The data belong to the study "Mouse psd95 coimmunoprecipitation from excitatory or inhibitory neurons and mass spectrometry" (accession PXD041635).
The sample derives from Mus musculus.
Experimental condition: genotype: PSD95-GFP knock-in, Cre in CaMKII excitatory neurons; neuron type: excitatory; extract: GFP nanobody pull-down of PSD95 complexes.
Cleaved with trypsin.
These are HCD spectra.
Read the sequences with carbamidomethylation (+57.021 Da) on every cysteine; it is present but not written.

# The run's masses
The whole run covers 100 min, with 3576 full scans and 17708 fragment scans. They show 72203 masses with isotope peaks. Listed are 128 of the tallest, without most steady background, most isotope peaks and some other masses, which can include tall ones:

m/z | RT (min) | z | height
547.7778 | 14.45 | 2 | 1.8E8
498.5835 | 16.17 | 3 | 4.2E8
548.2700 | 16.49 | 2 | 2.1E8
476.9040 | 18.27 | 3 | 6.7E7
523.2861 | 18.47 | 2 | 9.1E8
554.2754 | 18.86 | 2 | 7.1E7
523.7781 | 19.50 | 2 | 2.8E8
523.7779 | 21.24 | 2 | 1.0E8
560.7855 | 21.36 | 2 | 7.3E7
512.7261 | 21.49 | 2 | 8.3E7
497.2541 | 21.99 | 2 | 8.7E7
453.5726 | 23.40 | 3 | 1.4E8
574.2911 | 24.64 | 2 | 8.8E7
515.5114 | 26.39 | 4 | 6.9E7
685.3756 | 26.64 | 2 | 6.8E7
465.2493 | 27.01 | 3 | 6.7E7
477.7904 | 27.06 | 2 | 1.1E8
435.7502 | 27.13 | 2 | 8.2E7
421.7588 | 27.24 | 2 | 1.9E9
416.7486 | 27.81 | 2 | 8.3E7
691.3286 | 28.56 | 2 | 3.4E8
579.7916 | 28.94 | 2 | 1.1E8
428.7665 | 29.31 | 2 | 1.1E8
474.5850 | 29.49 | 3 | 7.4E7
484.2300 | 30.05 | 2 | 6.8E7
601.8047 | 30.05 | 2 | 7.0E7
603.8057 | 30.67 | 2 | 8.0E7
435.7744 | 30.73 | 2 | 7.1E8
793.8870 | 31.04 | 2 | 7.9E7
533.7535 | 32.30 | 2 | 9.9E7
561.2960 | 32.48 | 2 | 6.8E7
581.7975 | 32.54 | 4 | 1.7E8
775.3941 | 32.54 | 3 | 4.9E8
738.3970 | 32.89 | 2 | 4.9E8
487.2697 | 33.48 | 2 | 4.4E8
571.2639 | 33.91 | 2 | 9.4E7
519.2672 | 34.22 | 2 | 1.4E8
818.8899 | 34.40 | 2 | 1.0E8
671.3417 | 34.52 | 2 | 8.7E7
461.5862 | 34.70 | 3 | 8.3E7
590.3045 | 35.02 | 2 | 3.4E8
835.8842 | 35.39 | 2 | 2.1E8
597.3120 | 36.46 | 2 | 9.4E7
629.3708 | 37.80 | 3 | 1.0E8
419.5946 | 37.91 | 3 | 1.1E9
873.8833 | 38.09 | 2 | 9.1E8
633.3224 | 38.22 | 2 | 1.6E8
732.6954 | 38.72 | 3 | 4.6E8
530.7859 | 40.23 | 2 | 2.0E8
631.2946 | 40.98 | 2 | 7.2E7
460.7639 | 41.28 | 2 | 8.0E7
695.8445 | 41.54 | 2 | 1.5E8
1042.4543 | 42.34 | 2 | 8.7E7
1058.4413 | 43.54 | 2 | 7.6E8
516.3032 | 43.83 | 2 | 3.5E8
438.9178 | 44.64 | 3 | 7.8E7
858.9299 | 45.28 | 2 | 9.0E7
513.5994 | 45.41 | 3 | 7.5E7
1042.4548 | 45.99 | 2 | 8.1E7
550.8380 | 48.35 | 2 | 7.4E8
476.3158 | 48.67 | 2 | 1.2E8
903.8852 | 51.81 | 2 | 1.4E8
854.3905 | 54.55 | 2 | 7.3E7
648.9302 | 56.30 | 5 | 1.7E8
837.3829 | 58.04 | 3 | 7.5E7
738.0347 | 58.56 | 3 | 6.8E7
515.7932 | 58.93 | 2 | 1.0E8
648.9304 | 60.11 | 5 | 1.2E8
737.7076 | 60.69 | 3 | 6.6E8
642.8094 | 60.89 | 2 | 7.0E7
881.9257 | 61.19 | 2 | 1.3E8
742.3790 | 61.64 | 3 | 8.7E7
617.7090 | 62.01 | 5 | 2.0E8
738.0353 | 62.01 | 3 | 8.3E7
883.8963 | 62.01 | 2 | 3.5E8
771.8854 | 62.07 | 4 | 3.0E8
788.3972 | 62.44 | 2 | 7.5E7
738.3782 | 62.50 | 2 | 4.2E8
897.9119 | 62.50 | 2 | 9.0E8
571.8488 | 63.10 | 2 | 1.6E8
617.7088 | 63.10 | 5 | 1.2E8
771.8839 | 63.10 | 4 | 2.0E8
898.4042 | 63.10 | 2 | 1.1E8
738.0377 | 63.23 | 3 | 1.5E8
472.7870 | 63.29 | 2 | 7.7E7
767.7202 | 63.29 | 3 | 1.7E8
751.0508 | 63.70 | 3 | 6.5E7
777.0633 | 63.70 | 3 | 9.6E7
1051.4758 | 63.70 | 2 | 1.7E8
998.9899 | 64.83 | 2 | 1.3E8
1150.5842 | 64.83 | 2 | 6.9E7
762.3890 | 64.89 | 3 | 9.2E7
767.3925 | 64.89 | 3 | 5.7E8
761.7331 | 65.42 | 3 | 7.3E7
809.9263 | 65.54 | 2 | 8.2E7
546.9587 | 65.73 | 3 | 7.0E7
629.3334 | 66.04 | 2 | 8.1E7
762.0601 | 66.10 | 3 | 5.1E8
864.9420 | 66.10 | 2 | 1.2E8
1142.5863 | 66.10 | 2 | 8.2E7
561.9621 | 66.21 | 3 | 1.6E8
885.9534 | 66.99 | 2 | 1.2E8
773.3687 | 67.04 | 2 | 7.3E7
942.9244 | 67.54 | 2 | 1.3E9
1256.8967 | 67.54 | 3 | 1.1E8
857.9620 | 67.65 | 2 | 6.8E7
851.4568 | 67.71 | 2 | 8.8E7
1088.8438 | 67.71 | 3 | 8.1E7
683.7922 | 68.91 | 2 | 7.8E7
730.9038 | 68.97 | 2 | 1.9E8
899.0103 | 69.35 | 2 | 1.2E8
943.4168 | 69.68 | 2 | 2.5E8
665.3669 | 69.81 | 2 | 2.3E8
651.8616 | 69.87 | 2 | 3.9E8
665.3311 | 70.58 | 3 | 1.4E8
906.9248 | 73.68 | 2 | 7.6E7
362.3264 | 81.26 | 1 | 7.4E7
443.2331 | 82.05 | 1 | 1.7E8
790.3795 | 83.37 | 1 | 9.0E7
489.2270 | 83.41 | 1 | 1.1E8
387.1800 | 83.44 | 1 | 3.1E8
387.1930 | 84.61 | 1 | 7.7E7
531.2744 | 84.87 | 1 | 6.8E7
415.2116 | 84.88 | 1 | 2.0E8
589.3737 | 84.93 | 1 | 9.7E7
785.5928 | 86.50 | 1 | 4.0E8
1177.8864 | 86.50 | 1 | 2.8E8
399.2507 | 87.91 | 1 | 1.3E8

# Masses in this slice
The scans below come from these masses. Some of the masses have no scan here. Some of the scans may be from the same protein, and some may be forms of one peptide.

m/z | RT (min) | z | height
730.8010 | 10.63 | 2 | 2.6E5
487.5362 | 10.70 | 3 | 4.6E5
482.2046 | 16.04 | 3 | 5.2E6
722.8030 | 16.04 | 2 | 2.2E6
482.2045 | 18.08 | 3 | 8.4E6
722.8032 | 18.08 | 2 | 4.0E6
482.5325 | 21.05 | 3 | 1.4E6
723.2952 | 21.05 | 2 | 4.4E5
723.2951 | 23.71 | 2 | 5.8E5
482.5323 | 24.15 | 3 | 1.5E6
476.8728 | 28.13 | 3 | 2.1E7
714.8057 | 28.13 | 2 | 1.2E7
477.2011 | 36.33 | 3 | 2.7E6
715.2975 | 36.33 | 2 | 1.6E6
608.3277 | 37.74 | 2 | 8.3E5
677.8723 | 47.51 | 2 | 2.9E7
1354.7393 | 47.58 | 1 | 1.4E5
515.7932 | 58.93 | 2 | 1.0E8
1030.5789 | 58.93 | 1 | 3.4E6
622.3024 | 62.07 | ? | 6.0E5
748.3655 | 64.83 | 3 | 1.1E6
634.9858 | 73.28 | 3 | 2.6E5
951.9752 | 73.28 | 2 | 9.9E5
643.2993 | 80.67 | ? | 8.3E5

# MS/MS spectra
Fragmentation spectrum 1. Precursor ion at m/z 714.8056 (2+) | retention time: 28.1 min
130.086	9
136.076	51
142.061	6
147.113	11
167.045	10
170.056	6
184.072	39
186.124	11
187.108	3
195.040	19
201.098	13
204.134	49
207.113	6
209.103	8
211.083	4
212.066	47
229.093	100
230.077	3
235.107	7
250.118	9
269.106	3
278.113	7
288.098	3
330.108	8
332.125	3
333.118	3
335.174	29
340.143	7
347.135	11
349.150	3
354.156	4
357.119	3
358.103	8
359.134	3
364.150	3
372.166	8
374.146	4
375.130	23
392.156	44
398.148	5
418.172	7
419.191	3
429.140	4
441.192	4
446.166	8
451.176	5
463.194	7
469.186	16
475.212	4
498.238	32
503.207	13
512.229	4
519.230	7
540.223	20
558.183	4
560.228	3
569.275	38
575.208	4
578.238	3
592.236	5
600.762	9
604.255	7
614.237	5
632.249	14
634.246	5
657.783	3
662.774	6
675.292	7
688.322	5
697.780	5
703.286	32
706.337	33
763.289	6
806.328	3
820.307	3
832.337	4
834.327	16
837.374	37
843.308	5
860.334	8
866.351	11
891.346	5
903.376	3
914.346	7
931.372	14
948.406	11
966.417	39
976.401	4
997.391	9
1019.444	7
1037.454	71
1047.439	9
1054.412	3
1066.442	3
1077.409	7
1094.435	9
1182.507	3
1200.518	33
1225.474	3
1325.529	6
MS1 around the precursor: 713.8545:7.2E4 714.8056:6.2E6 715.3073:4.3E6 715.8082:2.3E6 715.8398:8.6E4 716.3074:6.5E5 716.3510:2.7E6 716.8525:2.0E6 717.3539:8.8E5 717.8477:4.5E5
Candidates, best first:
1. NNYAEMHAYMGK, 0.99
Explained peaks: 130.086 (y1-NH3) | 136.076 (immonium Y) | 147.113 (y1) | 186.124 (y2-H2O) | 187.108 (y2-NH3) | 201.098 (a2) | 204.134 (y2) | 207.113 (int. YA-CO) | 209.103 (int. HA) | 211.083 (b2-H2O) | 212.066 (b2-NH3) | 229.093 (b2) | 235.107 (int. YA) | 250.118 (int. NY-CO) | 269.106 (int. MH) | 278.113 (int. NY) | 332.125 (int. AEM) | 335.174 (y3) | 340.143 (int. MHA) | 349.150 (int. NYA) | 364.150 (int. YAE) | 372.166 (int. HAY) | 374.146 (b3-H2O) | 375.130 (b3-NH3) | 392.156 (b3) | 398.148 (int. EMH) | 419.191 (y7++) | 446.166 (b4-NH3) | 463.194 (b4) | 469.186 (int. AEMH) | 498.238 (y4) | 503.207 (int. MHAY) | 519.230 (y9++) | 569.275 (y5) | 575.208 (b5-NH3) | 592.236 (b5) | 600.762 (y10++) | 657.783 (y11++) | 706.337 (y6) | 832.337 (a7) | 837.374 (y7) | 843.308 (b7-NH3) | 860.334 (b7) | 903.376 (a8) | 914.346 (b8-NH3) | 931.372 (b8) | 948.406 (y8-H2O) | 966.417 (y8) | 1019.444 (y9-H2O) | 1037.454 (y9) | 1066.442 (a9) | 1077.409 (b9-NH3) | 1094.435 (b9) | 1182.507 (y10-H2O) | 1200.518 (y10) | 1225.474 (b10)

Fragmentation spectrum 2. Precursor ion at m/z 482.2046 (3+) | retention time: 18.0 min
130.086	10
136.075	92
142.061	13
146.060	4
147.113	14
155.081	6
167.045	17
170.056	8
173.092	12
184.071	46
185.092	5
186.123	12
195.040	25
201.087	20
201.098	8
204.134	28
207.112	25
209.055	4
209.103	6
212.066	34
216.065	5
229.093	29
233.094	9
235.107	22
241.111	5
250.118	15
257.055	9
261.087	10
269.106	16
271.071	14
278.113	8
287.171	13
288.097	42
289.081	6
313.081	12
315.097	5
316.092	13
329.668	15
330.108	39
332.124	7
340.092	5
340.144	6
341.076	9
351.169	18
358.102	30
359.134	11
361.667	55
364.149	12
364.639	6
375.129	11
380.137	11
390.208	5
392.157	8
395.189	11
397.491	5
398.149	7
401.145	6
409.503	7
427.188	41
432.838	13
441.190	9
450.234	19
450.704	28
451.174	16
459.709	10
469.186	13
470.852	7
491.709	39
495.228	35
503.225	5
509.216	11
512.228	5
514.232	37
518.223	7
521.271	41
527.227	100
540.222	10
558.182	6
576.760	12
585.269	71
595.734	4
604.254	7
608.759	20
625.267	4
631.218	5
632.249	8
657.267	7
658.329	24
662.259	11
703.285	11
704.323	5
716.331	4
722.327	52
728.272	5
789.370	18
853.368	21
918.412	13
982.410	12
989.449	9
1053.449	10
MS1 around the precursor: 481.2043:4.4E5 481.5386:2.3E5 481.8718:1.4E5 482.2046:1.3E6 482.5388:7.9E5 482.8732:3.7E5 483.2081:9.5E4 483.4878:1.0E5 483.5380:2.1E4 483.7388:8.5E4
Relative to scan 1, this peptide measures about 16.00 Da heavier. Recurring here: scan 1's b2, b3, y1 and y2. Moved by the same mass: that scan's y3 to 351.169, y4 to 514.232, y5 to 585.269, y6 to 722.327, y7 to 853.368.
Candidates, best first:
1. NNYAEMHAYM(+15.99)GK, 0.99
Explained peaks: 130.086 (y1-NH3) | 136.075 (immonium Y) | 147.113 (y1) | 173.092 (int. AE-CO) | 186.123 (y2-H2O) | 201.087 (int. AE) | 201.098 (a2) | 204.134 (y2) | 207.112 (int. YA-CO) | 209.103 (int. HA) | 212.066 (b2-NH3) | 229.093 (b2) | 235.107 (int. YA) | 241.111 (int. MH-CO) | 250.118 (int. NY-CO) | 269.106 (int. MH) | 278.113 (int. NY) | 287.171 (y3-CH4SO) | 329.668 (y6-CH4SO++) | 332.124 (int. AEM) | 340.144 (int. MHA) | 351.169 (y3) | 361.667 (y6++) | 364.149 (int. YAE) | 375.129 (b3-NH3) | 380.137 (int. EMH-H2O) | 392.157 (b3) | 395.189 (y7-CH4SO++) | 398.149 (int. EMH) | 427.188 (y7++) | 450.234 (y4-CH4SO) | 459.709 (y8-CH4SO++) | 469.186 (int. AEMH) | 491.709 (y8++) | 495.228 (y9-CH4SO++) | 514.232 (y4) | 518.223 (y9-H2O++) | 521.271 (y5-CH4SO) | 527.227 (y9++) | 576.760 (y10-CH4SO++) | 585.269 (y5) | 608.759 (y10++) | 657.267 (y11-NH3++) | 658.329 (y6-CH4SO) | 722.327 (y6) | 789.370 (y7-CH4SO) | 853.368 (y7) | 918.412 (y8-CH4SO) | 982.410 (y8) | 989.449 (y9-CH4SO) | 1053.449 (y9)

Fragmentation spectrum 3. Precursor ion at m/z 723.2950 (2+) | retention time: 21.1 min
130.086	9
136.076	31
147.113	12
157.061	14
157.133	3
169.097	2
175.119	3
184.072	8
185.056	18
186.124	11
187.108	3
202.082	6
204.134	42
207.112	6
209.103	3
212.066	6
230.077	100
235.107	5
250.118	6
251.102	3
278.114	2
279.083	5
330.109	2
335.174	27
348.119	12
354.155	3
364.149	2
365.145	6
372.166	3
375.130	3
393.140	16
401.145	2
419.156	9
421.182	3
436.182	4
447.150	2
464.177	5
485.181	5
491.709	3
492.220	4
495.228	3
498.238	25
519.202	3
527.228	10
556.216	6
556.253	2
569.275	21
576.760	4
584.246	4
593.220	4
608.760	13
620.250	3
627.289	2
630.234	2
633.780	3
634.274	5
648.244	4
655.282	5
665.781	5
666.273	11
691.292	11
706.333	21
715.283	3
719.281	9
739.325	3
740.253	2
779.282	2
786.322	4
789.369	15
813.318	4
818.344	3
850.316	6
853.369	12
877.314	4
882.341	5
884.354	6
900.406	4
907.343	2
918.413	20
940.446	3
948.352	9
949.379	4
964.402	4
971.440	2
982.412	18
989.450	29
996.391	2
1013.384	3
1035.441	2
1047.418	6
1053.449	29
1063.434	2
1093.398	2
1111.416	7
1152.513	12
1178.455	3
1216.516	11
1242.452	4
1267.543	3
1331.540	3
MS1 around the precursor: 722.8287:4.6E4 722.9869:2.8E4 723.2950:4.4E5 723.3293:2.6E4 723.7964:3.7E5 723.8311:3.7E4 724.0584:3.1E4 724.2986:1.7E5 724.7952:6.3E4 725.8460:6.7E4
Against scan 2, this peptide measures about 0.98 Da heavier. Shared peaks include scan 2's y1, y2, y7, y8, y8++, y9, y9++ and y10++. Shifted by that mass: scan 2's b2 to 230.077, b3 to 393.140.
Candidates, best first:
1. NN(+0.98)YAEM(+15.99)HAYMGK, 0.70
2. N(+0.98)NYAEM(+15.99)HAYMGK, 0.30
Explained peaks (top candidate): 130.086 (y1-NH3) | 136.076 (immonium Y) | 147.113 (y1) | 186.124 (y2-H2O) | 187.108 (y2-NH3) | 202.082 (a2) | 204.134 (y2) | 207.112 (int. YA-CO) | 209.103 (int. HA) | 212.066 (b2-H2O) | 230.077 (b2) | 235.107 (int. YA) | 335.174 (y3) | 348.119 (int. AEM(+15.99)) | 364.149 (int. YAE) | 365.145 (a3) | 372.166 (int. HAY) | 375.130 (b3-H2O) | 393.140 (b3) | 436.182 (a4) | 447.150 (b4-NH3) | 464.177 (b4) | 485.181 (int. AEM(+15.99)H) | 491.709 (y8++) | 495.228 (y9-CH4SO++) | 498.238 (y4) | 519.202 (int. M(+15.99)HAY) | 527.228 (y9++) | 556.216 (b9++) | 569.275 (y5) | 576.760 (y10-CH4SO++) | 593.220 (b5) | 608.760 (y10++) | 634.274 (y11-CH4SO++) | 666.273 (y11++) | 691.292 (prec-CH4SO++) | 706.333 (y6) | 740.253 (b6) | 789.369 (y7-CH4SO) | 813.318 (b7-CH4SO) | 853.369 (y7) | 877.314 (b7) | 884.354 (b8-CH4SO) | 918.413 (y8-CH4SO) | 948.352 (b8) | 964.402 (y8-H2O) | 982.412 (y8) | 989.450 (y9-CH4SO) | 1035.441 (y9-H2O) | 1047.418 (b9-CH4SO) | 1053.449 (y9) | 1093.398 (b9-H2O) | 1111.416 (b9) | 1152.513 (y10-CH4SO) | 1178.455 (b10-CH4SO) | 1216.516 (y10) | 1242.452 (b10) | 1267.543 (y11-CH4SO) | 1331.540 (y11)

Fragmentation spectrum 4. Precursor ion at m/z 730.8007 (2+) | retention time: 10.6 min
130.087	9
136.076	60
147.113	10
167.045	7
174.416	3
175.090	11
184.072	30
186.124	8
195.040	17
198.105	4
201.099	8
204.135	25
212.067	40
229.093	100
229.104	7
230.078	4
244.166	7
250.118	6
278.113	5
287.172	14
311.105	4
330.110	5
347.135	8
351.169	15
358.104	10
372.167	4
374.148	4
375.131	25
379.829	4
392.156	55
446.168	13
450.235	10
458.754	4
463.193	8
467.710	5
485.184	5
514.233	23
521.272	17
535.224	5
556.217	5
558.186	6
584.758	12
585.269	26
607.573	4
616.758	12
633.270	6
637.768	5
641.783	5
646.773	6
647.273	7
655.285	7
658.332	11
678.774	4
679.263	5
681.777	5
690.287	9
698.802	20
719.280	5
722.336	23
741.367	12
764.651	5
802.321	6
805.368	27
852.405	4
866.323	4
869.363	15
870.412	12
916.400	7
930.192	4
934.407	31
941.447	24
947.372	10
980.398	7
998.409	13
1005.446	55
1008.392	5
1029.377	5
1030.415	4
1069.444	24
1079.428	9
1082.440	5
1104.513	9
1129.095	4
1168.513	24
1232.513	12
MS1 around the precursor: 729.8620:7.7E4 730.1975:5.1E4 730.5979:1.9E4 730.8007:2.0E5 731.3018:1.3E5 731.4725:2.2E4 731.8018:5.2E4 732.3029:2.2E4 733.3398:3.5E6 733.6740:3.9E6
Relative to scan 2, the neutral mass is about 15.99 Da heavier. Shared peaks include that scan's b2, b3, y1, y2, y3, y4, y5 and y6. Moved by the same mass, divided by the ion's charge: that scan's y7 to 869.363, y8 to 998.409, y9 to 1069.444, y9++ to 535.224, y10++ to 616.758.
Candidates, best first:
1. NNYAEM(+15.99)HAYM(+15.99)GK, 0.99
Explained peaks: 130.087 (y1-NH3) | 136.076 (immonium Y) | 147.113 (y1) | 186.124 (y2-H2O) | 201.099 (a2) | 204.135 (y2) | 212.067 (b2-NH3) | 229.093 (b2) | 250.118 (int. NY-CO) | 278.113 (int. NY) | 287.172 (y3-CH4SO) | 311.105 (int. YM(+15.99)) | 351.169 (y3) | 372.167 (int. HAY) | 374.148 (b3-H2O) | 375.131 (b3-NH3) | 392.156 (b3) | 446.168 (b4-NH3) | 450.235 (y4-CH4SO) | 463.193 (b4) | 485.184 (int. AEM(+15.99)H) | 514.233 (y4) | 521.272 (y5-CH4SO) | 535.224 (y9++) | 584.758 (y10-CH4SO++) | 585.269 (y5) | 616.758 (y10++) | 658.332 (y6-CH4SO) | 698.802 (prec-CH4SO++) | 722.336 (y6) | 805.368 (y7-CH4SO) | 869.363 (y7) | 934.407 (y8-CH4SO) | 947.372 (b8) | 980.398 (y8-H2O) | 998.409 (y8) | 1005.446 (y9-CH4SO) | 1069.444 (y9) | 1168.513 (y10-CH4SO) | 1232.513 (y10)

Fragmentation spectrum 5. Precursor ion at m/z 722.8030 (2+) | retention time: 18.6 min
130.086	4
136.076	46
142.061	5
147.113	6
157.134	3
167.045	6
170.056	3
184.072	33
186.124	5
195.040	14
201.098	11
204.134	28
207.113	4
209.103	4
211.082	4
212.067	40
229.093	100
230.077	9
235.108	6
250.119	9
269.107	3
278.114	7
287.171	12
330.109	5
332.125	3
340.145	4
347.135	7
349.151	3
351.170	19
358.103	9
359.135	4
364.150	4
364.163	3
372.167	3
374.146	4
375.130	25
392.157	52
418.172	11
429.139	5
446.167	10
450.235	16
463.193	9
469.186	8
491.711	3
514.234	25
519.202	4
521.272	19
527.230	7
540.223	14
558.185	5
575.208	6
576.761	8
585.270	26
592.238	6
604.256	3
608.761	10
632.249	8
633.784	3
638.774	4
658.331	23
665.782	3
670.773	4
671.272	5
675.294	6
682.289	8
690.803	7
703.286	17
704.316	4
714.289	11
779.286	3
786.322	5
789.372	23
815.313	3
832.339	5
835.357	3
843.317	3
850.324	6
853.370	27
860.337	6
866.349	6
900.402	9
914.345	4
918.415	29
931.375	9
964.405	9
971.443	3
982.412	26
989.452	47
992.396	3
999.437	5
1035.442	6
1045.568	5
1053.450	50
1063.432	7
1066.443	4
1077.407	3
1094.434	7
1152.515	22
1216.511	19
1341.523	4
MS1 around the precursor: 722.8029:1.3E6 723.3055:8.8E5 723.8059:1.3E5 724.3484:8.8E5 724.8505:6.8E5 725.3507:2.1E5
Same neutral mass as scan 2, at another charge. Shared peaks include scan 2's y4, y5, y7, y8, y8++, y9, y9++ and y10++.
Candidates, best first:
1. NNYAEMHAYM(+15.99)GK, 0.99
Explained peaks: 130.086 (y1-NH3) | 136.076 (immonium Y) | 147.113 (y1) | 186.124 (y2-H2O) | 201.098 (a2) | 204.134 (y2) | 207.113 (int. YA-CO) | 209.103 (int. HA) | 211.082 (b2-H2O) | 212.067 (b2-NH3) | 229.093 (b2) | 235.108 (int. YA) | 250.119 (int. NY-CO) | 269.107 (int. MH) | 278.114 (int. NY) | 287.171 (y3-CH4SO) | 332.125 (int. AEM) | 340.145 (int. MHA) | 349.151 (int. NYA) | 351.170 (y3) | 364.150 (int. YAE) | 364.163 (a3) | 372.167 (int. HAY) | 374.146 (b3-H2O) | 375.130 (b3-NH3) | 392.157 (b3) | 446.167 (b4-NH3) | 450.235 (y4-CH4SO) | 463.193 (b4) | 469.186 (int. AEMH) | 491.711 (y8++) | 514.234 (y4) | 519.202 (int. HAYM(+15.99)) | 521.272 (y5-CH4SO) | 527.230 (y9++) | 575.208 (b5-NH3) | 576.761 (y10-CH4SO++) | 585.270 (y5) | 592.238 (b5) | 608.761 (y10++) | 633.784 (y11-CH4SO++) | 658.331 (y6-CH4SO) | 665.782 (y11++) | 690.803 (prec-CH4SO++) | 714.289 (prec-NH3++) | 789.372 (y7-CH4SO) | 832.339 (a7) | 843.317 (b7-NH3) | 853.370 (y7) | 860.337 (b7) | 914.345 (b8-NH3) | 918.415 (y8-CH4SO) | 931.375 (b8) | 964.405 (y8-H2O) | 982.412 (y8) | 989.452 (y9-CH4SO) | 1035.442 (y9-H2O) | 1053.450 (y9) | 1066.443 (a9) | 1077.407 (b9-NH3) | 1094.434 (b9) | 1152.515 (y10-CH4SO) | 1216.511 (y10)

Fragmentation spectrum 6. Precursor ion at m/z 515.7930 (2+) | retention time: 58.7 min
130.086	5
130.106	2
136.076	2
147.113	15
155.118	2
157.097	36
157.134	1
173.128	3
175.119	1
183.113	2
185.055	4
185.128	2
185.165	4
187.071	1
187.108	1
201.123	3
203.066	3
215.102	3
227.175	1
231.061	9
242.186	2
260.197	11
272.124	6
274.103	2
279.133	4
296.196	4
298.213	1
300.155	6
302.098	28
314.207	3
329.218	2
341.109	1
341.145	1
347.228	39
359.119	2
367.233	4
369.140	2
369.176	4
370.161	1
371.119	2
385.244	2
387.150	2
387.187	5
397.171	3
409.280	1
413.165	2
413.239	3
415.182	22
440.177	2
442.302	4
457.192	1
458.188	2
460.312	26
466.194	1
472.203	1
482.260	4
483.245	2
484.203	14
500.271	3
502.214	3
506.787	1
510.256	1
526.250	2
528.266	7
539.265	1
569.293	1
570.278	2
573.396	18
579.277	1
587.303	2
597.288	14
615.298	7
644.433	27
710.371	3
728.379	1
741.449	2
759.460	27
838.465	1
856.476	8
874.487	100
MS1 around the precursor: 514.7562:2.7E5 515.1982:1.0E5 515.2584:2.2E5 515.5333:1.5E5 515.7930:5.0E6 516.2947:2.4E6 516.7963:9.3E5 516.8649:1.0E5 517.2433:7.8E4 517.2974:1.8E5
Candidates, best first:
1. GVDDALLSLK, 0.99
Explained peaks: 130.086 (y1-NH3) | 147.113 (y1) | 157.097 (b2) | 157.134 (int. AL-CO) | 173.128 (int. LS-CO) | 183.113 (int. LS-H2O) | 185.128 (int. AL) | 187.071 (int. DA) | 187.108 (int. VD-CO) | 201.123 (int. LS) | 203.066 (int. DD-CO) | 215.102 (int. VD) | 227.175 (int. LL) | 231.061 (int. DD) | 242.186 (y2-H2O) | 260.197 (y2) | 272.124 (b3) | 298.213 (int. ALL) | 300.155 (int. DAL) | 302.098 (int. DDA) | 314.207 (y6-NH3++) | 329.218 (y3-H2O) | 347.228 (y3) | 369.140 (b4-H2O) | 385.244 (int. ALLS) | 387.150 (b4) | 413.239 (int. DALL) | 415.182 (int. DDAL) | 440.177 (b5-H2O) | 442.302 (y4-H2O) | 458.188 (b5) | 460.312 (y4) | 506.787 (prec-H2O++) | 573.396 (y5) | 644.433 (y6) | 741.449 (y7-H2O) | 759.460 (y7) | 856.476 (y8-H2O) | 874.487 (y8)

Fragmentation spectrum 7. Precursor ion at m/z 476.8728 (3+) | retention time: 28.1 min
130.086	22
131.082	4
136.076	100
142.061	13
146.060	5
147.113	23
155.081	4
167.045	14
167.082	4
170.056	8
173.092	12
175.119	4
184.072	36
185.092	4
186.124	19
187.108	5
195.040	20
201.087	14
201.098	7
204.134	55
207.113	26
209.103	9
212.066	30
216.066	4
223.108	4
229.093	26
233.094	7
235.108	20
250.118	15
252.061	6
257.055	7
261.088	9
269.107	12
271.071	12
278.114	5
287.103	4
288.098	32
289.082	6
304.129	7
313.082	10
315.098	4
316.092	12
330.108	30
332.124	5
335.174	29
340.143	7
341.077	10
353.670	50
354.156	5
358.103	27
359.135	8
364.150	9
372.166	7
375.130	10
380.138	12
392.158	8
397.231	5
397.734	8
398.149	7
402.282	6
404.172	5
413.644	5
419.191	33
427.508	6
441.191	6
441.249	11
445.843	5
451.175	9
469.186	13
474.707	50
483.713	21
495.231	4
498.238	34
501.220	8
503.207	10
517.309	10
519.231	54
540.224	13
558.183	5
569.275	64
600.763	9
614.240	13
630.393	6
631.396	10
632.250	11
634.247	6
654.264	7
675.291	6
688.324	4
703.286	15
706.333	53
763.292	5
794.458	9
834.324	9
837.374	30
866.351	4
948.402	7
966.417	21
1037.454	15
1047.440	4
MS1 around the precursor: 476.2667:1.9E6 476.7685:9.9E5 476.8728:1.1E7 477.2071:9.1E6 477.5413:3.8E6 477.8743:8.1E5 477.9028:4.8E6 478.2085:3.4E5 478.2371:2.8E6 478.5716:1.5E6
Same neutral mass as scan 1, in a different charge state and at about the same time. Recurring here: scan 1's y5, y6, y7, y7++, y8, y9, y9++ and y10++.
Candidates, best first:
1. NNYAEMHAYMGK, 0.99
Explained peaks: 130.086 (y1-NH3) | 136.076 (immonium Y) | 147.113 (y1) | 173.092 (int. AE-CO) | 186.124 (y2-H2O) | 187.108 (y2-NH3) | 201.087 (int. AE) | 201.098 (a2) | 204.134 (y2) | 207.113 (int. YA-CO) | 209.103 (int. HA) | 212.066 (b2-NH3) | 229.093 (b2) | 235.108 (int. YA) | 250.118 (int. NY-CO) | 269.107 (int. MH) | 278.114 (int. NY) | 335.174 (y3) | 340.143 (int. MHA) | 353.670 (y6++) | 364.150 (int. YAE) | 372.166 (int. HAY) | 375.130 (b3-NH3) | 380.138 (int. EMH-H2O) | 392.158 (b3) | 398.149 (int. EMH) | 419.191 (y7++) | 469.186 (int. AEMH) | 474.707 (y8-H2O++) | 483.713 (y8++) | 498.238 (y4) | 503.207 (int. MHAY) | 519.231 (y9++) | 569.275 (y5) | 600.763 (y10++) | 706.333 (y6) | 837.374 (y7) | 948.402 (y8-H2O) | 966.417 (y8) | 1037.454 (y9)

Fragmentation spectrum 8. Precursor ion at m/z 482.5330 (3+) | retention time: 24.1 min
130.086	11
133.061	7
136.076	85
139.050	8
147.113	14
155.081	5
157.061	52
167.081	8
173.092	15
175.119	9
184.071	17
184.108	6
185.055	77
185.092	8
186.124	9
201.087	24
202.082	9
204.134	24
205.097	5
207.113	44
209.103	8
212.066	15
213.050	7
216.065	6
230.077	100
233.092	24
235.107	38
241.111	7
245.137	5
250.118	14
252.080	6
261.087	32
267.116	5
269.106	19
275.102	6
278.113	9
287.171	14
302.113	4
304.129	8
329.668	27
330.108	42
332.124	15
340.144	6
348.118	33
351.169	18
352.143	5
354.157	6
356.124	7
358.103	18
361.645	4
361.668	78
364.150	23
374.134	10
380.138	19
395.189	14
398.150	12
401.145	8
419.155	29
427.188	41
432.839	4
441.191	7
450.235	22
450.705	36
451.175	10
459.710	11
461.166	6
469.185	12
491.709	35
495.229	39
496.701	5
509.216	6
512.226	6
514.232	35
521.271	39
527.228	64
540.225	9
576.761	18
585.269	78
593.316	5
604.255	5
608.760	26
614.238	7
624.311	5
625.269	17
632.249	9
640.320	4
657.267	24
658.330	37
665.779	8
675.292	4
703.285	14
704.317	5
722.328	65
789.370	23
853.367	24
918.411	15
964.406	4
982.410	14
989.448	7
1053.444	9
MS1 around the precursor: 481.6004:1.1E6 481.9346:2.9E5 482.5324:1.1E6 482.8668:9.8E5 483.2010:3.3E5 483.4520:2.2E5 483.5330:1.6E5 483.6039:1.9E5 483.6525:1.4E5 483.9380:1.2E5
Relative to scan 2, this peptide measures about 0.99 Da heavier. The peaks in common include scan 2's y6++, y7, y7++, y8, y8++, y9, y9++ and y10++. Moved by the same mass: that scan's b2 to 230.077.
Candidates, best first:
1. N(+0.98)NYAEMHAYM(+15.99)GK, 0.80
2. NN(+0.98)YAEMHAYM(+15.99)GK, 0.20
Explained peaks (top candidate): 130.086 (y1-NH3) | 136.076 (immonium Y) | 147.113 (y1) | 173.092 (int. AE-CO) | 186.124 (y2-H2O) | 201.087 (int. AE) | 202.082 (a2) | 204.134 (y2) | 207.113 (int. YA-CO) | 209.103 (int. HA) | 212.066 (b2-H2O) | 213.050 (b2-NH3) | 230.077 (b2) | 235.107 (int. YA) | 241.111 (int. MH-CO) | 250.118 (int. NY-CO) | 269.106 (int. MH) | 278.113 (int. NY) | 287.171 (y3-CH4SO) | 329.668 (y6-CH4SO++) | 332.124 (int. AEM) | 340.144 (int. MHA) | 351.169 (y3) | 361.668 (y6++) | 364.150 (int. YAE) | 380.138 (int. EMH-H2O) | 395.189 (y7-CH4SO++) | 398.150 (int. EMH) | 427.188 (y7++) | 450.235 (y4-CH4SO) | 459.710 (y8-CH4SO++) | 469.185 (int. AEMH) | 491.709 (y8++) | 495.229 (y9-CH4SO++) | 514.232 (y4) | 521.271 (y5-CH4SO) | 527.228 (y9++) | 576.761 (y10-CH4SO++) | 585.269 (y5) | 608.760 (y10++) | 657.267 (y11-NH3++) | 658.330 (y6-CH4SO) | 665.779 (y11++) | 722.328 (y6) | 789.370 (y7-CH4SO) | 853.367 (y7) | 918.411 (y8-CH4SO) | 964.406 (y8-H2O) | 982.410 (y8) | 989.448 (y9-CH4SO) | 1053.444 (y9)

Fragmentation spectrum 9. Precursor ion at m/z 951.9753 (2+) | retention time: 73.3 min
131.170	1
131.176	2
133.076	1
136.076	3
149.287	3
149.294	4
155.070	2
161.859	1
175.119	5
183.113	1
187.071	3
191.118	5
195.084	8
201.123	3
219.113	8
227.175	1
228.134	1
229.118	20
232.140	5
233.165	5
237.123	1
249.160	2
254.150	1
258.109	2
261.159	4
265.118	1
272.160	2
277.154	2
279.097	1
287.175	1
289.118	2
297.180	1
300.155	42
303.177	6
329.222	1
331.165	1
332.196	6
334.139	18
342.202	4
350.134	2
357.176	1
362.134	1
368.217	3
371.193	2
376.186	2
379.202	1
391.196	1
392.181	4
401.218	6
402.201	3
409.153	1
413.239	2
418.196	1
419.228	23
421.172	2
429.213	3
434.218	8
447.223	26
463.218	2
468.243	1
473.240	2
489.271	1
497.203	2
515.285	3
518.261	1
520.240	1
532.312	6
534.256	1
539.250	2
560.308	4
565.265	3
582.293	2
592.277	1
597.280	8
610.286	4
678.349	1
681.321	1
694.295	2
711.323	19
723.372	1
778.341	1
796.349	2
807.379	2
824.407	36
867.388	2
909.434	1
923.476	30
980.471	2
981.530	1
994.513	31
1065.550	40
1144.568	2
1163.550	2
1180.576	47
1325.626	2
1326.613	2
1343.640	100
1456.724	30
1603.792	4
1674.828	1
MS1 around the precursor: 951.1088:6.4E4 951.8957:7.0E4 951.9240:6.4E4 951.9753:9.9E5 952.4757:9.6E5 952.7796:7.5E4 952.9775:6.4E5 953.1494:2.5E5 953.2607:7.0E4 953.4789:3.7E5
Candidates, best first:
1. LDAFIYDAAVLNYMAGR, 0.99
Explained peaks: 136.076 (immonium Y) | 175.119 (y1) | 187.071 (int. DA) | 191.118 (int. AF-CO) | 201.123 (a2) | 219.113 (int. AF) | 228.134 (int. LN) | 229.118 (b2) | 232.140 (y2) | 233.165 (int. FI-CO) | 249.160 (int. IY-CO) | 258.109 (int. DAA) | 261.159 (int. FI) | 272.160 (a3) | 277.154 (int. IY) | 279.097 (int. YD) | 300.155 (b3) | 303.177 (y3) | 332.196 (int. AFI) | 334.139 (int. DAF) | 350.134 (int. YDA) | 357.176 (int. DAAV) | 391.196 (int. LNY) | 392.181 (int. IYD) | 409.153 (int. NYM) | 419.228 (a4) | 421.172 (int. YDAA) | 429.213 (b4-H2O) | 434.218 (y4) | 447.223 (b4) | 463.218 (int. IYDA) | 532.312 (a5) | 539.250 (int. FIYD) | 560.308 (b5) | 597.280 (y5) | 694.295 (y6-NH3) | 711.323 (y6) | 723.372 (b6) | 807.379 (y7-NH3) | 824.407 (y7) | 909.434 (b8) | 923.476 (y8) | 980.471 (b9) | 994.513 (y9) | 1065.550 (y10) | 1163.550 (y11-NH3) | 1180.576 (y11) | 1325.626 (y12-H2O) | 1326.613 (y12-NH3) | 1343.640 (y12) | 1456.724 (y13) | 1603.792 (y14) | 1674.828 (y15)

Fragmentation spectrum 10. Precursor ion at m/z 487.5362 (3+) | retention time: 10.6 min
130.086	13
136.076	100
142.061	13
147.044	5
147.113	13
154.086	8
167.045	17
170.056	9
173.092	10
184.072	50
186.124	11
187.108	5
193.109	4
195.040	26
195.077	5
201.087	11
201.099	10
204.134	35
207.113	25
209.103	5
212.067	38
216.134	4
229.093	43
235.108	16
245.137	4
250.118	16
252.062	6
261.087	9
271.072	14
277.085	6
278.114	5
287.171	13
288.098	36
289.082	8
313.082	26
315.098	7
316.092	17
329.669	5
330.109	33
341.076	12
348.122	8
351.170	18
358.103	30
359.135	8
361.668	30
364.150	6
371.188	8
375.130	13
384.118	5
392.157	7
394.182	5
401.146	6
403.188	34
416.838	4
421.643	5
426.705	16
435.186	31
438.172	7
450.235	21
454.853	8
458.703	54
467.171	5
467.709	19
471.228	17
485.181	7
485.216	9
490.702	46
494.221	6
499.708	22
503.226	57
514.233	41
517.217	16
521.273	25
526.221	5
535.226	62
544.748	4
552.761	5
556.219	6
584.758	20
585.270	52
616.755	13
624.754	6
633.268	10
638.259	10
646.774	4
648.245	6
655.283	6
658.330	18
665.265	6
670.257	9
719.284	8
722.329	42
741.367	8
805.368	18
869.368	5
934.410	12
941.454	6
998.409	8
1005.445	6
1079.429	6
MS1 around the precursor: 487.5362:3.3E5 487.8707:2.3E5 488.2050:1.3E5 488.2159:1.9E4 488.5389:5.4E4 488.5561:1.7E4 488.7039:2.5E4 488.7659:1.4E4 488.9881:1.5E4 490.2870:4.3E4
The same neutral mass as scan 4, in a different charge state and at about the same time. Shared peaks include scan 4's y3, y4, y5, y6, y7, y8, y9++ and y10++.
Candidates, best first:
1. NNYAEM(+15.99)HAYM(+15.99)GK, 0.99
Explained peaks: 130.086 (y1-NH3) | 136.076 (immonium Y) | 147.113 (y1) | 186.124 (y2-H2O) | 187.108 (y2-NH3) | 201.099 (a2) | 204.134 (y2) | 212.067 (b2-NH3) | 229.093 (b2) | 287.171 (y3-CH4SO) | 329.669 (y6-CH4SO++) | 348.122 (int. AEM(+15.99)) | 351.170 (y3) | 361.668 (y6++) | 364.150 (int. YAE) | 375.130 (b3-NH3) | 392.157 (b3) | 403.188 (y7-CH4SO++) | 435.186 (y7++) | 450.235 (y4-CH4SO) | 467.709 (y8-CH4SO++) | 485.181 (int. AEM(+15.99)H) | 490.702 (y8-H2O++) | 499.708 (y8++) | 503.226 (y9-CH4SO++) | 514.233 (y4) | 521.273 (y5-CH4SO) | 526.221 (y9-H2O++) | 535.226 (y9++) | 584.758 (y10-CH4SO++) | 585.270 (y5) | 616.755 (y10++) | 658.330 (y6-CH4SO) | 665.265 (y11-NH3++) | 722.329 (y6) | 805.368 (y7-CH4SO) | 869.368 (y7) | 934.410 (y8-CH4SO) | 998.409 (y8) | 1005.445 (y9-CH4SO)

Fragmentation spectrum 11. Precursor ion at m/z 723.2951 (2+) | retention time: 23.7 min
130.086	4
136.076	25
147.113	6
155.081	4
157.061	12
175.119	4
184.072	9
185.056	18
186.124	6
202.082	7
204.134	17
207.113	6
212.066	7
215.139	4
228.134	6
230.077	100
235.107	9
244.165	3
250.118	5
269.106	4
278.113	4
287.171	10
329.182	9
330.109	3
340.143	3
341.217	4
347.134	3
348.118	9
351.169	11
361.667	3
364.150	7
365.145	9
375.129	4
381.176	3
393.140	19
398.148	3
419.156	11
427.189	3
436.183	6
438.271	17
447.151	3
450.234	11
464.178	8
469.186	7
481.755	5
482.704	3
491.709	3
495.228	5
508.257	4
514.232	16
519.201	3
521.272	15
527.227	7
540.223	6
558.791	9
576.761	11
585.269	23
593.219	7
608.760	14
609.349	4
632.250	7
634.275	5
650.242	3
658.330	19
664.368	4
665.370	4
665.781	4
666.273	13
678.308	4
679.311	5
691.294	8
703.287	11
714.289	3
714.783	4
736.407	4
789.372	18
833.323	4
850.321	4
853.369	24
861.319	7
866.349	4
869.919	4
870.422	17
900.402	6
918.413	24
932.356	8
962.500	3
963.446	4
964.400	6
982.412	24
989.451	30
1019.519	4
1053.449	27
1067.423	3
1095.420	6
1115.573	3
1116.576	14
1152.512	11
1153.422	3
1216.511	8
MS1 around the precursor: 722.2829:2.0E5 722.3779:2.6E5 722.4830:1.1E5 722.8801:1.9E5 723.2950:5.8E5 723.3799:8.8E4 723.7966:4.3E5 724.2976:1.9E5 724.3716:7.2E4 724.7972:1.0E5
Compared with scan 2, the neutral mass is about 0.98 Da heavier. Recurring here: scan 2's y6++, y7, y7++, y8, y8++, y9, y9++ and y10++. Shifted by that mass: that scan's b2 to 230.077, b3 to 393.140.
Candidates, best first:
1. N(+0.98)NYAEMHAYM(+15.99)GK, 0.50
2. NN(+0.98)YAEMHAYM(+15.99)GK, 0.45
Explained peaks (top candidate): 130.086 (y1-NH3) | 136.076 (immonium Y) | 147.113 (y1) | 186.124 (y2-H2O) | 202.082 (a2) | 204.134 (y2) | 207.113 (int. YA-CO) | 212.066 (b2-H2O) | 230.077 (b2) | 235.107 (int. YA) | 250.118 (int. NY-CO) | 269.106 (int. MH) | 278.113 (int. NY) | 287.171 (y3-CH4SO) | 340.143 (int. MHA) | 351.169 (y3) | 361.667 (y6++) | 364.150 (int. YAE) | 365.145 (a3) | 375.129 (b3-H2O) | 393.140 (b3) | 398.148 (int. EMH) | 427.189 (y7++) | 436.183 (a4) | 447.151 (b4-NH3) | 450.234 (y4-CH4SO) | 464.178 (b4) | 469.186 (int. AEMH) | 482.704 (y8-H2O++) | 491.709 (y8++) | 495.228 (y9-CH4SO++) | 514.232 (y4) | 519.201 (int. HAYM(+15.99)) | 521.272 (y5-CH4SO) | 527.227 (y9++) | 576.761 (y10-CH4SO++) | 585.269 (y5) | 593.219 (b5) | 608.760 (y10++) | 650.242 (b11++) | 658.330 (y6-CH4SO) | 665.781 (y11++) | 691.294 (prec-CH4SO++) | 714.289 (prec-H2O++) | 714.783 (prec-NH3++) | 789.372 (y7-CH4SO) | 833.323 (a7) | 853.369 (y7) | 861.319 (b7) | 918.413 (y8-CH4SO) | 932.356 (b8) | 964.400 (y8-H2O) | 982.412 (y8) | 989.451 (y9-CH4SO) | 1053.449 (y9) | 1067.423 (a9) | 1095.420 (b9) | 1152.512 (y10-CH4SO) | 1216.511 (y10)

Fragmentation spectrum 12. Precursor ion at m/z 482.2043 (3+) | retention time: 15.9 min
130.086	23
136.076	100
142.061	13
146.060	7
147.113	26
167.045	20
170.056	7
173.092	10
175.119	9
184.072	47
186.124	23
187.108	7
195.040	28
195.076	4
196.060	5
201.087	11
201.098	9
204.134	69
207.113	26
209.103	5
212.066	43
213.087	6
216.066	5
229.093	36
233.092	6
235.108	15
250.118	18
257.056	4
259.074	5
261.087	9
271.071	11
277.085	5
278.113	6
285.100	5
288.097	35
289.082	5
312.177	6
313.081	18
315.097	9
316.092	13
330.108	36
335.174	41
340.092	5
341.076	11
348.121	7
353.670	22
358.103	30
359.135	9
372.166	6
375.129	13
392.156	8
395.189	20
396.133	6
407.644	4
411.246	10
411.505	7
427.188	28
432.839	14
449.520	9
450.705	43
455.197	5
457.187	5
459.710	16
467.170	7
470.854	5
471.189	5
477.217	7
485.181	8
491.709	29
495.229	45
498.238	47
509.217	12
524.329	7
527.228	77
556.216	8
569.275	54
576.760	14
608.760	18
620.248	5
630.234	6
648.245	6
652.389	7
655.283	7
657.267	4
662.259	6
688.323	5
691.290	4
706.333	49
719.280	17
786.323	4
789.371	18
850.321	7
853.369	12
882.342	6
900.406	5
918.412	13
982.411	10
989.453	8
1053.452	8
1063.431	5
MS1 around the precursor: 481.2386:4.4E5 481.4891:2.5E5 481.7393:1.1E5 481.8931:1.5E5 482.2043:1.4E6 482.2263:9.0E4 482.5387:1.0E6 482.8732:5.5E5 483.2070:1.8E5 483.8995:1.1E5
The same neutral mass as scan 5, at another charge, but 3 min earlier. A modification may sit on another residue here, which would move the fragments between the two sites. Shared peaks include that scan's y1, y2, y7, y8, y8++, y9, y9++ and y10++.
Candidates, best first:
1. NNYAEM(+15.99)HAYMGK, 0.99
Explained peaks: 130.086 (y1-NH3) | 136.076 (immonium Y) | 147.113 (y1) | 173.092 (int. AE-CO) | 186.124 (y2-H2O) | 187.108 (y2-NH3) | 201.087 (int. AE) | 201.098 (a2) | 204.134 (y2) | 207.113 (int. YA-CO) | 209.103 (int. HA) | 212.066 (b2-NH3) | 229.093 (b2) | 235.108 (int. YA) | 250.118 (int. NY-CO) | 259.074 (int. EM(+15.99)-H2O) | 277.085 (int. EM(+15.99)) | 278.113 (int. NY) | 285.100 (int. M(+15.99)H) | 335.174 (y3) | 348.121 (int. AEM(+15.99)) | 353.670 (y6++) | 372.166 (int. HAY) | 375.129 (b3-NH3) | 392.156 (b3) | 395.189 (y7-CH4SO++) | 427.188 (y7++) | 459.710 (y8-CH4SO++) | 485.181 (int. AEM(+15.99)H) | 491.709 (y8++) | 495.229 (y9-CH4SO++) | 498.238 (y4) | 527.228 (y9++) | 569.275 (y5) | 576.760 (y10-CH4SO++) | 608.760 (y10++) | 657.267 (y11-NH3++) | 706.333 (y6) | 789.371 (y7-CH4SO) | 853.369 (y7) | 918.412 (y8-CH4SO) | 982.411 (y8) | 989.453 (y9-CH4SO) | 1053.452 (y9)

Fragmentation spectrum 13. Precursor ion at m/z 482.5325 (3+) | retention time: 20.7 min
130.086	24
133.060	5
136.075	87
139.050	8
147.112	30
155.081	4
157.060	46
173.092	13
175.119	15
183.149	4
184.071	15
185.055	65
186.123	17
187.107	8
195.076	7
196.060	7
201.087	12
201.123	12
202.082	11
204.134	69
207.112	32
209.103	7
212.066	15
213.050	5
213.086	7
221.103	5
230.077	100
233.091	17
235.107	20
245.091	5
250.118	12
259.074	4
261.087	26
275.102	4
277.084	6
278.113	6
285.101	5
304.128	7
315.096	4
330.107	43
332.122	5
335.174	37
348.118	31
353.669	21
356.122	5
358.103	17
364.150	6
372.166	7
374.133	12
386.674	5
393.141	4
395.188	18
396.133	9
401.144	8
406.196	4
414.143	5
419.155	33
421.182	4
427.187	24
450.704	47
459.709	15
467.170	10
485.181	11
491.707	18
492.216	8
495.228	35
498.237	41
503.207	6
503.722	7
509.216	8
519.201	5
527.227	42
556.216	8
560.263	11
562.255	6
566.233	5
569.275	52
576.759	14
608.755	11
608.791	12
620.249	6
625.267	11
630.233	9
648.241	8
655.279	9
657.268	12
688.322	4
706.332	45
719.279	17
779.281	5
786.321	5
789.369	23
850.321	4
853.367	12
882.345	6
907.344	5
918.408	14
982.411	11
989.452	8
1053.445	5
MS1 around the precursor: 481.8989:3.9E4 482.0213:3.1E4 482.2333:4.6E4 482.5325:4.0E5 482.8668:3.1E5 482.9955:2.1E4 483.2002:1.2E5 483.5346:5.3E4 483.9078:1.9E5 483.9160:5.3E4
Relative to scan 2, this peptide measures about 0.98 Da heavier. Recurring here: that scan's y2, y7, y7++, y8, y8++, y9, y9++ and y10++. Moved by the same mass: that scan's b2 to 230.077, b3 to 393.141.
Candidates, best first:
1. N(+0.98)NYAEM(+15.99)HAYMGK, 0.60
2. NN(+0.98)YAEM(+15.99)HAYMGK, 0.40
Explained peaks (top candidate): 130.086 (y1-NH3) | 136.075 (immonium Y) | 147.112 (y1) | 173.092 (int. AE-CO) | 186.123 (y2-H2O) | 187.107 (y2-NH3) | 201.087 (int. AE) | 202.082 (a2) | 204.134 (y2) | 207.112 (int. YA-CO) | 209.103 (int. HA) | 212.066 (b2-H2O) | 213.050 (b2-NH3) | 230.077 (b2) | 235.107 (int. YA) | 250.118 (int. NY-CO) | 259.074 (int. EM(+15.99)-H2O) | 277.084 (int. EM(+15.99)) | 278.113 (int. NY) | 285.101 (int. M(+15.99)H) | 335.174 (y3) | 353.669 (y6++) | 364.150 (int. YAE) | 372.166 (int. HAY) | 393.141 (b3) | 395.188 (y7-CH4SO++) | 396.133 (int. EM(+15.99)H-H2O) | 414.143 (int. EM(+15.99)H) | 427.187 (y7++) | 459.709 (y8-CH4SO++) | 485.181 (int. AEM(+15.99)H) | 491.707 (y8++) | 495.228 (y9-CH4SO++) | 498.237 (y4) | 503.207 (int. HAYM) | 519.201 (int. M(+15.99)HAY) | 527.227 (y9++) | 569.275 (y5) | 576.759 (y10-CH4SO++) | 608.755 (y10++) | 657.268 (y11-NH3++) | 706.332 (y6) | 789.369 (y7-CH4SO) | 853.367 (y7) | 918.408 (y8-CH4SO) | 982.411 (y8) | 989.452 (y9-CH4SO) | 1053.445 (y9)

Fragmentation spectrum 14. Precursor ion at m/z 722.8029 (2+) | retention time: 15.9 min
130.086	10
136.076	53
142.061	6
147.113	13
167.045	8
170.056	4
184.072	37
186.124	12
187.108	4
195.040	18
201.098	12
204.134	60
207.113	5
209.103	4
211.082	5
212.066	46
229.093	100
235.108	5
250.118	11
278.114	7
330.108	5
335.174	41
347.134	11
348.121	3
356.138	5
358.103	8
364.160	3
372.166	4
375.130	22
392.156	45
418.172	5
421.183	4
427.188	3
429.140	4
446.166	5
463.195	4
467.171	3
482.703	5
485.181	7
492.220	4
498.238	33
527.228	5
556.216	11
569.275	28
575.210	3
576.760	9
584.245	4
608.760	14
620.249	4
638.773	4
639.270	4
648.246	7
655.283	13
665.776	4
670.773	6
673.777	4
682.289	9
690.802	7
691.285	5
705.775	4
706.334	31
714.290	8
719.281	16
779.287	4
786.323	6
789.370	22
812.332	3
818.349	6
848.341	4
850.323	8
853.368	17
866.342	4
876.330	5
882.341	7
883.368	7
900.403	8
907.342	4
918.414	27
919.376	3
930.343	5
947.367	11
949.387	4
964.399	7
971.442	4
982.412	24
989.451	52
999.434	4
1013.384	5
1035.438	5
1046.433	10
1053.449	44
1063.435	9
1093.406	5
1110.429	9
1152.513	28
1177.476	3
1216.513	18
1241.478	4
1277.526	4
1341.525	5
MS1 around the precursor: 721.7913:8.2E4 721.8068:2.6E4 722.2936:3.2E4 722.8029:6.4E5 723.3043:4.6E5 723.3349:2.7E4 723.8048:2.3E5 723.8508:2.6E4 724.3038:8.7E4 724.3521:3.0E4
The same neutral mass as scan 12, at another charge and at about the same time. The peaks in common include that scan's y5, y6, y7, y7++, y8, y9, y9++ and y10++.
Candidates, best first:
1. NNYAEM(+15.99)HAYMGK, 0.99
Explained peaks: 130.086 (y1-NH3) | 136.076 (immonium Y) | 147.113 (y1) | 186.124 (y2-H2O) | 187.108 (y2-NH3) | 201.098 (a2) | 204.134 (y2) | 207.113 (int. YA-CO) | 209.103 (int. HA) | 211.082 (b2-H2O) | 212.066 (b2-NH3) | 229.093 (b2) | 235.108 (int. YA) | 250.118 (int. NY-CO) | 278.114 (int. NY) | 335.174 (y3) | 348.121 (int. AEM(+15.99)) | 356.138 (int. M(+15.99)HA) | 364.160 (a3) | 372.166 (int. HAY) | 375.130 (b3-NH3) | 392.156 (b3) | 427.188 (y7++) | 446.166 (b4-NH3) | 463.195 (b4) | 482.703 (y8-H2O++) | 485.181 (int. AEM(+15.99)H) | 498.238 (y4) | 527.228 (y9++) | 569.275 (y5) | 575.210 (b5-NH3) | 576.760 (y10-CH4SO++) | 608.760 (y10++) | 665.776 (y11++) | 690.802 (prec-CH4SO++) | 706.334 (y6) | 714.290 (prec-NH3++) | 789.370 (y7-CH4SO) | 812.332 (b7-CH4SO) | 848.341 (a7) | 853.368 (y7) | 876.330 (b7) | 883.368 (b8-CH4SO) | 918.414 (y8-CH4SO) | 919.376 (a8) | 930.343 (b8-NH3) | 947.367 (b8) | 964.399 (y8-H2O) | 982.412 (y8) | 989.451 (y9-CH4SO) | 1035.438 (y9-H2O) | 1046.433 (b9-CH4SO) | 1053.449 (y9) | 1093.406 (b9-NH3) | 1110.429 (b9) | 1152.513 (y10-CH4SO) | 1177.476 (b10-CH4SO) | 1216.513 (y10) | 1241.478 (b10)

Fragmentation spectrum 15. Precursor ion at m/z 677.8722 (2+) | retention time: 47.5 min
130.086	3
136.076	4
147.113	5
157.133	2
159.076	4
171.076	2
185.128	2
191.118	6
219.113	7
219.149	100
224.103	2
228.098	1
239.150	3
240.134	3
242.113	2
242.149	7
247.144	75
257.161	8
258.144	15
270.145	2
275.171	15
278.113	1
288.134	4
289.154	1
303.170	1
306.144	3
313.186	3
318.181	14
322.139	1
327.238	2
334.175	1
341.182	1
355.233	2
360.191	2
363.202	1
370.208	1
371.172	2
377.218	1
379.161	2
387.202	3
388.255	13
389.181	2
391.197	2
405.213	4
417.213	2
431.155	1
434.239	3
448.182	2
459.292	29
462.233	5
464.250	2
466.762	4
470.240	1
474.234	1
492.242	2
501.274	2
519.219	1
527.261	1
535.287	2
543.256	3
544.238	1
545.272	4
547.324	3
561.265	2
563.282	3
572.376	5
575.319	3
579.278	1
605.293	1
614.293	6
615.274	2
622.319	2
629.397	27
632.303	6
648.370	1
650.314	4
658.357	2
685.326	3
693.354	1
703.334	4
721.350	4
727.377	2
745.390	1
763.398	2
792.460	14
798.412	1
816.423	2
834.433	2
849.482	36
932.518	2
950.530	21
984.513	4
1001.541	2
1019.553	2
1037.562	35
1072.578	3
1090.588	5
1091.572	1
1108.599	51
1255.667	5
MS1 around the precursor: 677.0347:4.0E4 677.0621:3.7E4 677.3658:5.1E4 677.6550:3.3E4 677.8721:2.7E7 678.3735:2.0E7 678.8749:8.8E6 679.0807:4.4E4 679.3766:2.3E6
Candidates, best first:
1. VFASTGYGIAIQK, 0.99
Explained peaks: 130.086 (y1-NH3) | 136.076 (immonium Y) | 147.113 (y1) | 157.133 (int. IA-CO) | 159.076 (int. AS) | 185.128 (int. IA) | 191.118 (int. FA-CO) | 219.113 (int. FA) | 219.149 (a2) | 242.149 (int. IQ) | 247.144 (b2) | 257.161 (y2-H2O) | 258.144 (y2-NH3) | 275.171 (y2) | 278.113 (int. GYG) | 288.134 (int. FAS-H2O) | 306.144 (int. FAS) | 313.186 (int. AIQ) | 318.181 (b3) | 322.139 (int. TGY) | 334.175 (int. YGI) | 355.233 (int. GIAI) | 377.218 (a4) | 379.161 (int. TGYG) | 387.202 (b4-H2O) | 388.255 (y3) | 391.197 (int. GYGI) | 405.213 (b4) | 459.292 (y4) | 466.762 (y9-H2O++) | 535.287 (a6) | 545.272 (b6-H2O) | 563.282 (b6) | 572.376 (y5) | 629.397 (y6) | 792.460 (y7) | 849.482 (y8) | 932.518 (y9-H2O) | 950.530 (y9) | 1019.553 (y10-H2O) | 1037.562 (y10) | 1090.588 (y11-H2O) | 1091.572 (y11-NH3) | 1108.599 (y11) | 1255.667 (y12)

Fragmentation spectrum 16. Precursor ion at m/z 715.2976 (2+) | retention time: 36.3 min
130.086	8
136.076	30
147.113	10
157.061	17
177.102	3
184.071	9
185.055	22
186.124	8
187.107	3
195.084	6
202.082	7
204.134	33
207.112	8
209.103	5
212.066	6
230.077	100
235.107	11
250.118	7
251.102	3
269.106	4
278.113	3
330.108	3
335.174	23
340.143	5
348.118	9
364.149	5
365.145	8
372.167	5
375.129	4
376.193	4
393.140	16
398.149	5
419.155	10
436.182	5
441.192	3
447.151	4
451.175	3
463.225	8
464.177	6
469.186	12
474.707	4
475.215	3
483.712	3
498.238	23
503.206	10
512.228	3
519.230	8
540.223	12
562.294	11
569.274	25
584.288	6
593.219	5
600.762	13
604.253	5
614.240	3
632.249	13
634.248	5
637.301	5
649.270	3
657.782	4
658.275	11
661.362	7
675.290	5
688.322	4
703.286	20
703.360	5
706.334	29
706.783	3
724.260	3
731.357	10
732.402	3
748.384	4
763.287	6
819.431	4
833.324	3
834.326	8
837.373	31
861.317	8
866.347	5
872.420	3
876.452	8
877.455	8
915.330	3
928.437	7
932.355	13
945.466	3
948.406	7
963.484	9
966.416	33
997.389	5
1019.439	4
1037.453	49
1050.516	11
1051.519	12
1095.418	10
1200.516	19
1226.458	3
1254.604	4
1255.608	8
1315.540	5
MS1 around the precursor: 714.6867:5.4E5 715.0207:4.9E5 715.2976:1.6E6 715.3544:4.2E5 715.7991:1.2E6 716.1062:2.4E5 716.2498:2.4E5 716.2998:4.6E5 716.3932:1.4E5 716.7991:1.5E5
Relative to scan 1, this peptide measures about 0.98 Da heavier. Shared peaks include that scan's y5, y6, y7, y8, y9, y9++, y10 and y10++. Moved by the same mass: that scan's b2 to 230.077, b3 to 393.140, b4 to 464.177, b5 to 593.219, b7 to 861.317.
Candidates, best first:
1. NN(+0.98)YAEMHAYMGK, 0.85
2. N(+0.98)NYAEMHAYMGK, 0.15
Explained peaks (top candidate): 130.086 (y1-NH3) | 136.076 (immonium Y) | 147.113 (y1) | 186.124 (y2-H2O) | 187.107 (y2-NH3) | 202.082 (a2) | 204.134 (y2) | 207.112 (int. YA-CO) | 209.103 (int. HA) | 212.066 (b2-H2O) | 230.077 (b2) | 235.107 (int. YA) | 269.106 (int. MH) | 335.174 (y3) | 340.143 (int. MHA) | 364.149 (int. YAE) | 365.145 (a3) | 372.167 (int. HAY) | 375.129 (b3-H2O) | 393.140 (b3) | 398.149 (int. EMH) | 436.182 (a4) | 447.151 (b4-NH3) | 464.177 (b4) | 469.186 (int. AEMH) | 474.707 (y8-H2O++) | 483.712 (y8++) | 498.238 (y4) | 503.206 (int. MHAY) | 519.230 (y9++) | 569.274 (y5) | 593.219 (b5) | 600.762 (y10++) | 649.270 (y11-H2O++) | 658.275 (y11++) | 706.334 (y6) | 706.783 (prec-NH3++) | 724.260 (b6) | 833.324 (a7) | 837.373 (y7) | 861.317 (b7) | 915.330 (b8-NH3) | 932.355 (b8) | 948.406 (y8-H2O) | 966.416 (y8) | 1019.439 (y9-H2O) | 1037.453 (y9) | 1095.418 (b9) | 1200.516 (y10) | 1226.458 (b10) | 1315.540 (y11)

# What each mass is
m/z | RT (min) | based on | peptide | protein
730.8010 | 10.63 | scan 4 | NNYAEM(+15.99)HAYM(+15.99)GK | Grin2b
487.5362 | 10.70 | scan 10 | NNYAEM(+15.99)HAYM(+15.99)GK | Grin2b
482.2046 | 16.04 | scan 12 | NNYAEM(+15.99)HAYMGK | Grin2b
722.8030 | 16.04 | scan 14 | NNYAEM(+15.99)HAYMGK | Grin2b
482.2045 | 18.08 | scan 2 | NNYAEMHAYM(+15.99)GK | Grin2b
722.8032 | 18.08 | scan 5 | NNYAEMHAYM(+15.99)GK | Grin2b
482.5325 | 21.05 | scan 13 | N(+0.98)NYAEM(+15.99)HAYMGK (site uncertain) | Grin2b
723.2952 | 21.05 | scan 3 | NN(+0.98)YAEM(+15.99)HAYMGK (site uncertain) | Grin2b
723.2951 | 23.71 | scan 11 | N(+0.98)NYAEMHAYM(+15.99)GK (site uncertain) | Grin2b
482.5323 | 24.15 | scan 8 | N(+0.98)NYAEMHAYM(+15.99)GK (site uncertain) | Grin2b
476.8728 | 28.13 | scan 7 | NNYAEMHAYMGK | Grin2b
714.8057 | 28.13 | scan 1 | NNYAEMHAYMGK | Grin2b
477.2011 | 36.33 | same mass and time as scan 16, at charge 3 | NN(+0.98)YAEMHAYMGK (site uncertain) | Grin2b
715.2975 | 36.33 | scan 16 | NN(+0.98)YAEMHAYMGK (site uncertain) | Grin2b
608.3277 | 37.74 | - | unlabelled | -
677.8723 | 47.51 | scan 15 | VFASTGYGIAIQK | Grin2b
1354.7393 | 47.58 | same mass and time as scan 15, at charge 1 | VFASTGYGIAIQK | Grin2b
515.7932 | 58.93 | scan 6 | GVDDALLSLK | Grin2b
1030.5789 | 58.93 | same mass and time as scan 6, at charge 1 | GVDDALLSLK | Grin2b
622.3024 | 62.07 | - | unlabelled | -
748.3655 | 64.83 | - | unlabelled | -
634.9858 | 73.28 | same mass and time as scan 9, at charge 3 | LDAFIYDAAVLNYMAGR | Grin2b
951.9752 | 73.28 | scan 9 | LDAFIYDAAVLNYMAGR | Grin2b
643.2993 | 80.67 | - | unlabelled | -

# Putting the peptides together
- Scans 1, 2, 3, 4, 5, 6, 7, 8, 9, 10, 11, 12, 13, 14, 15 and 16: 4 peptides of Glutamate receptor ionotropic, NMDA 2B (Grin2b, Q01097). These scans cover residues 697-708, 713-722, 726-742 and 756-768 of its 1482 residues.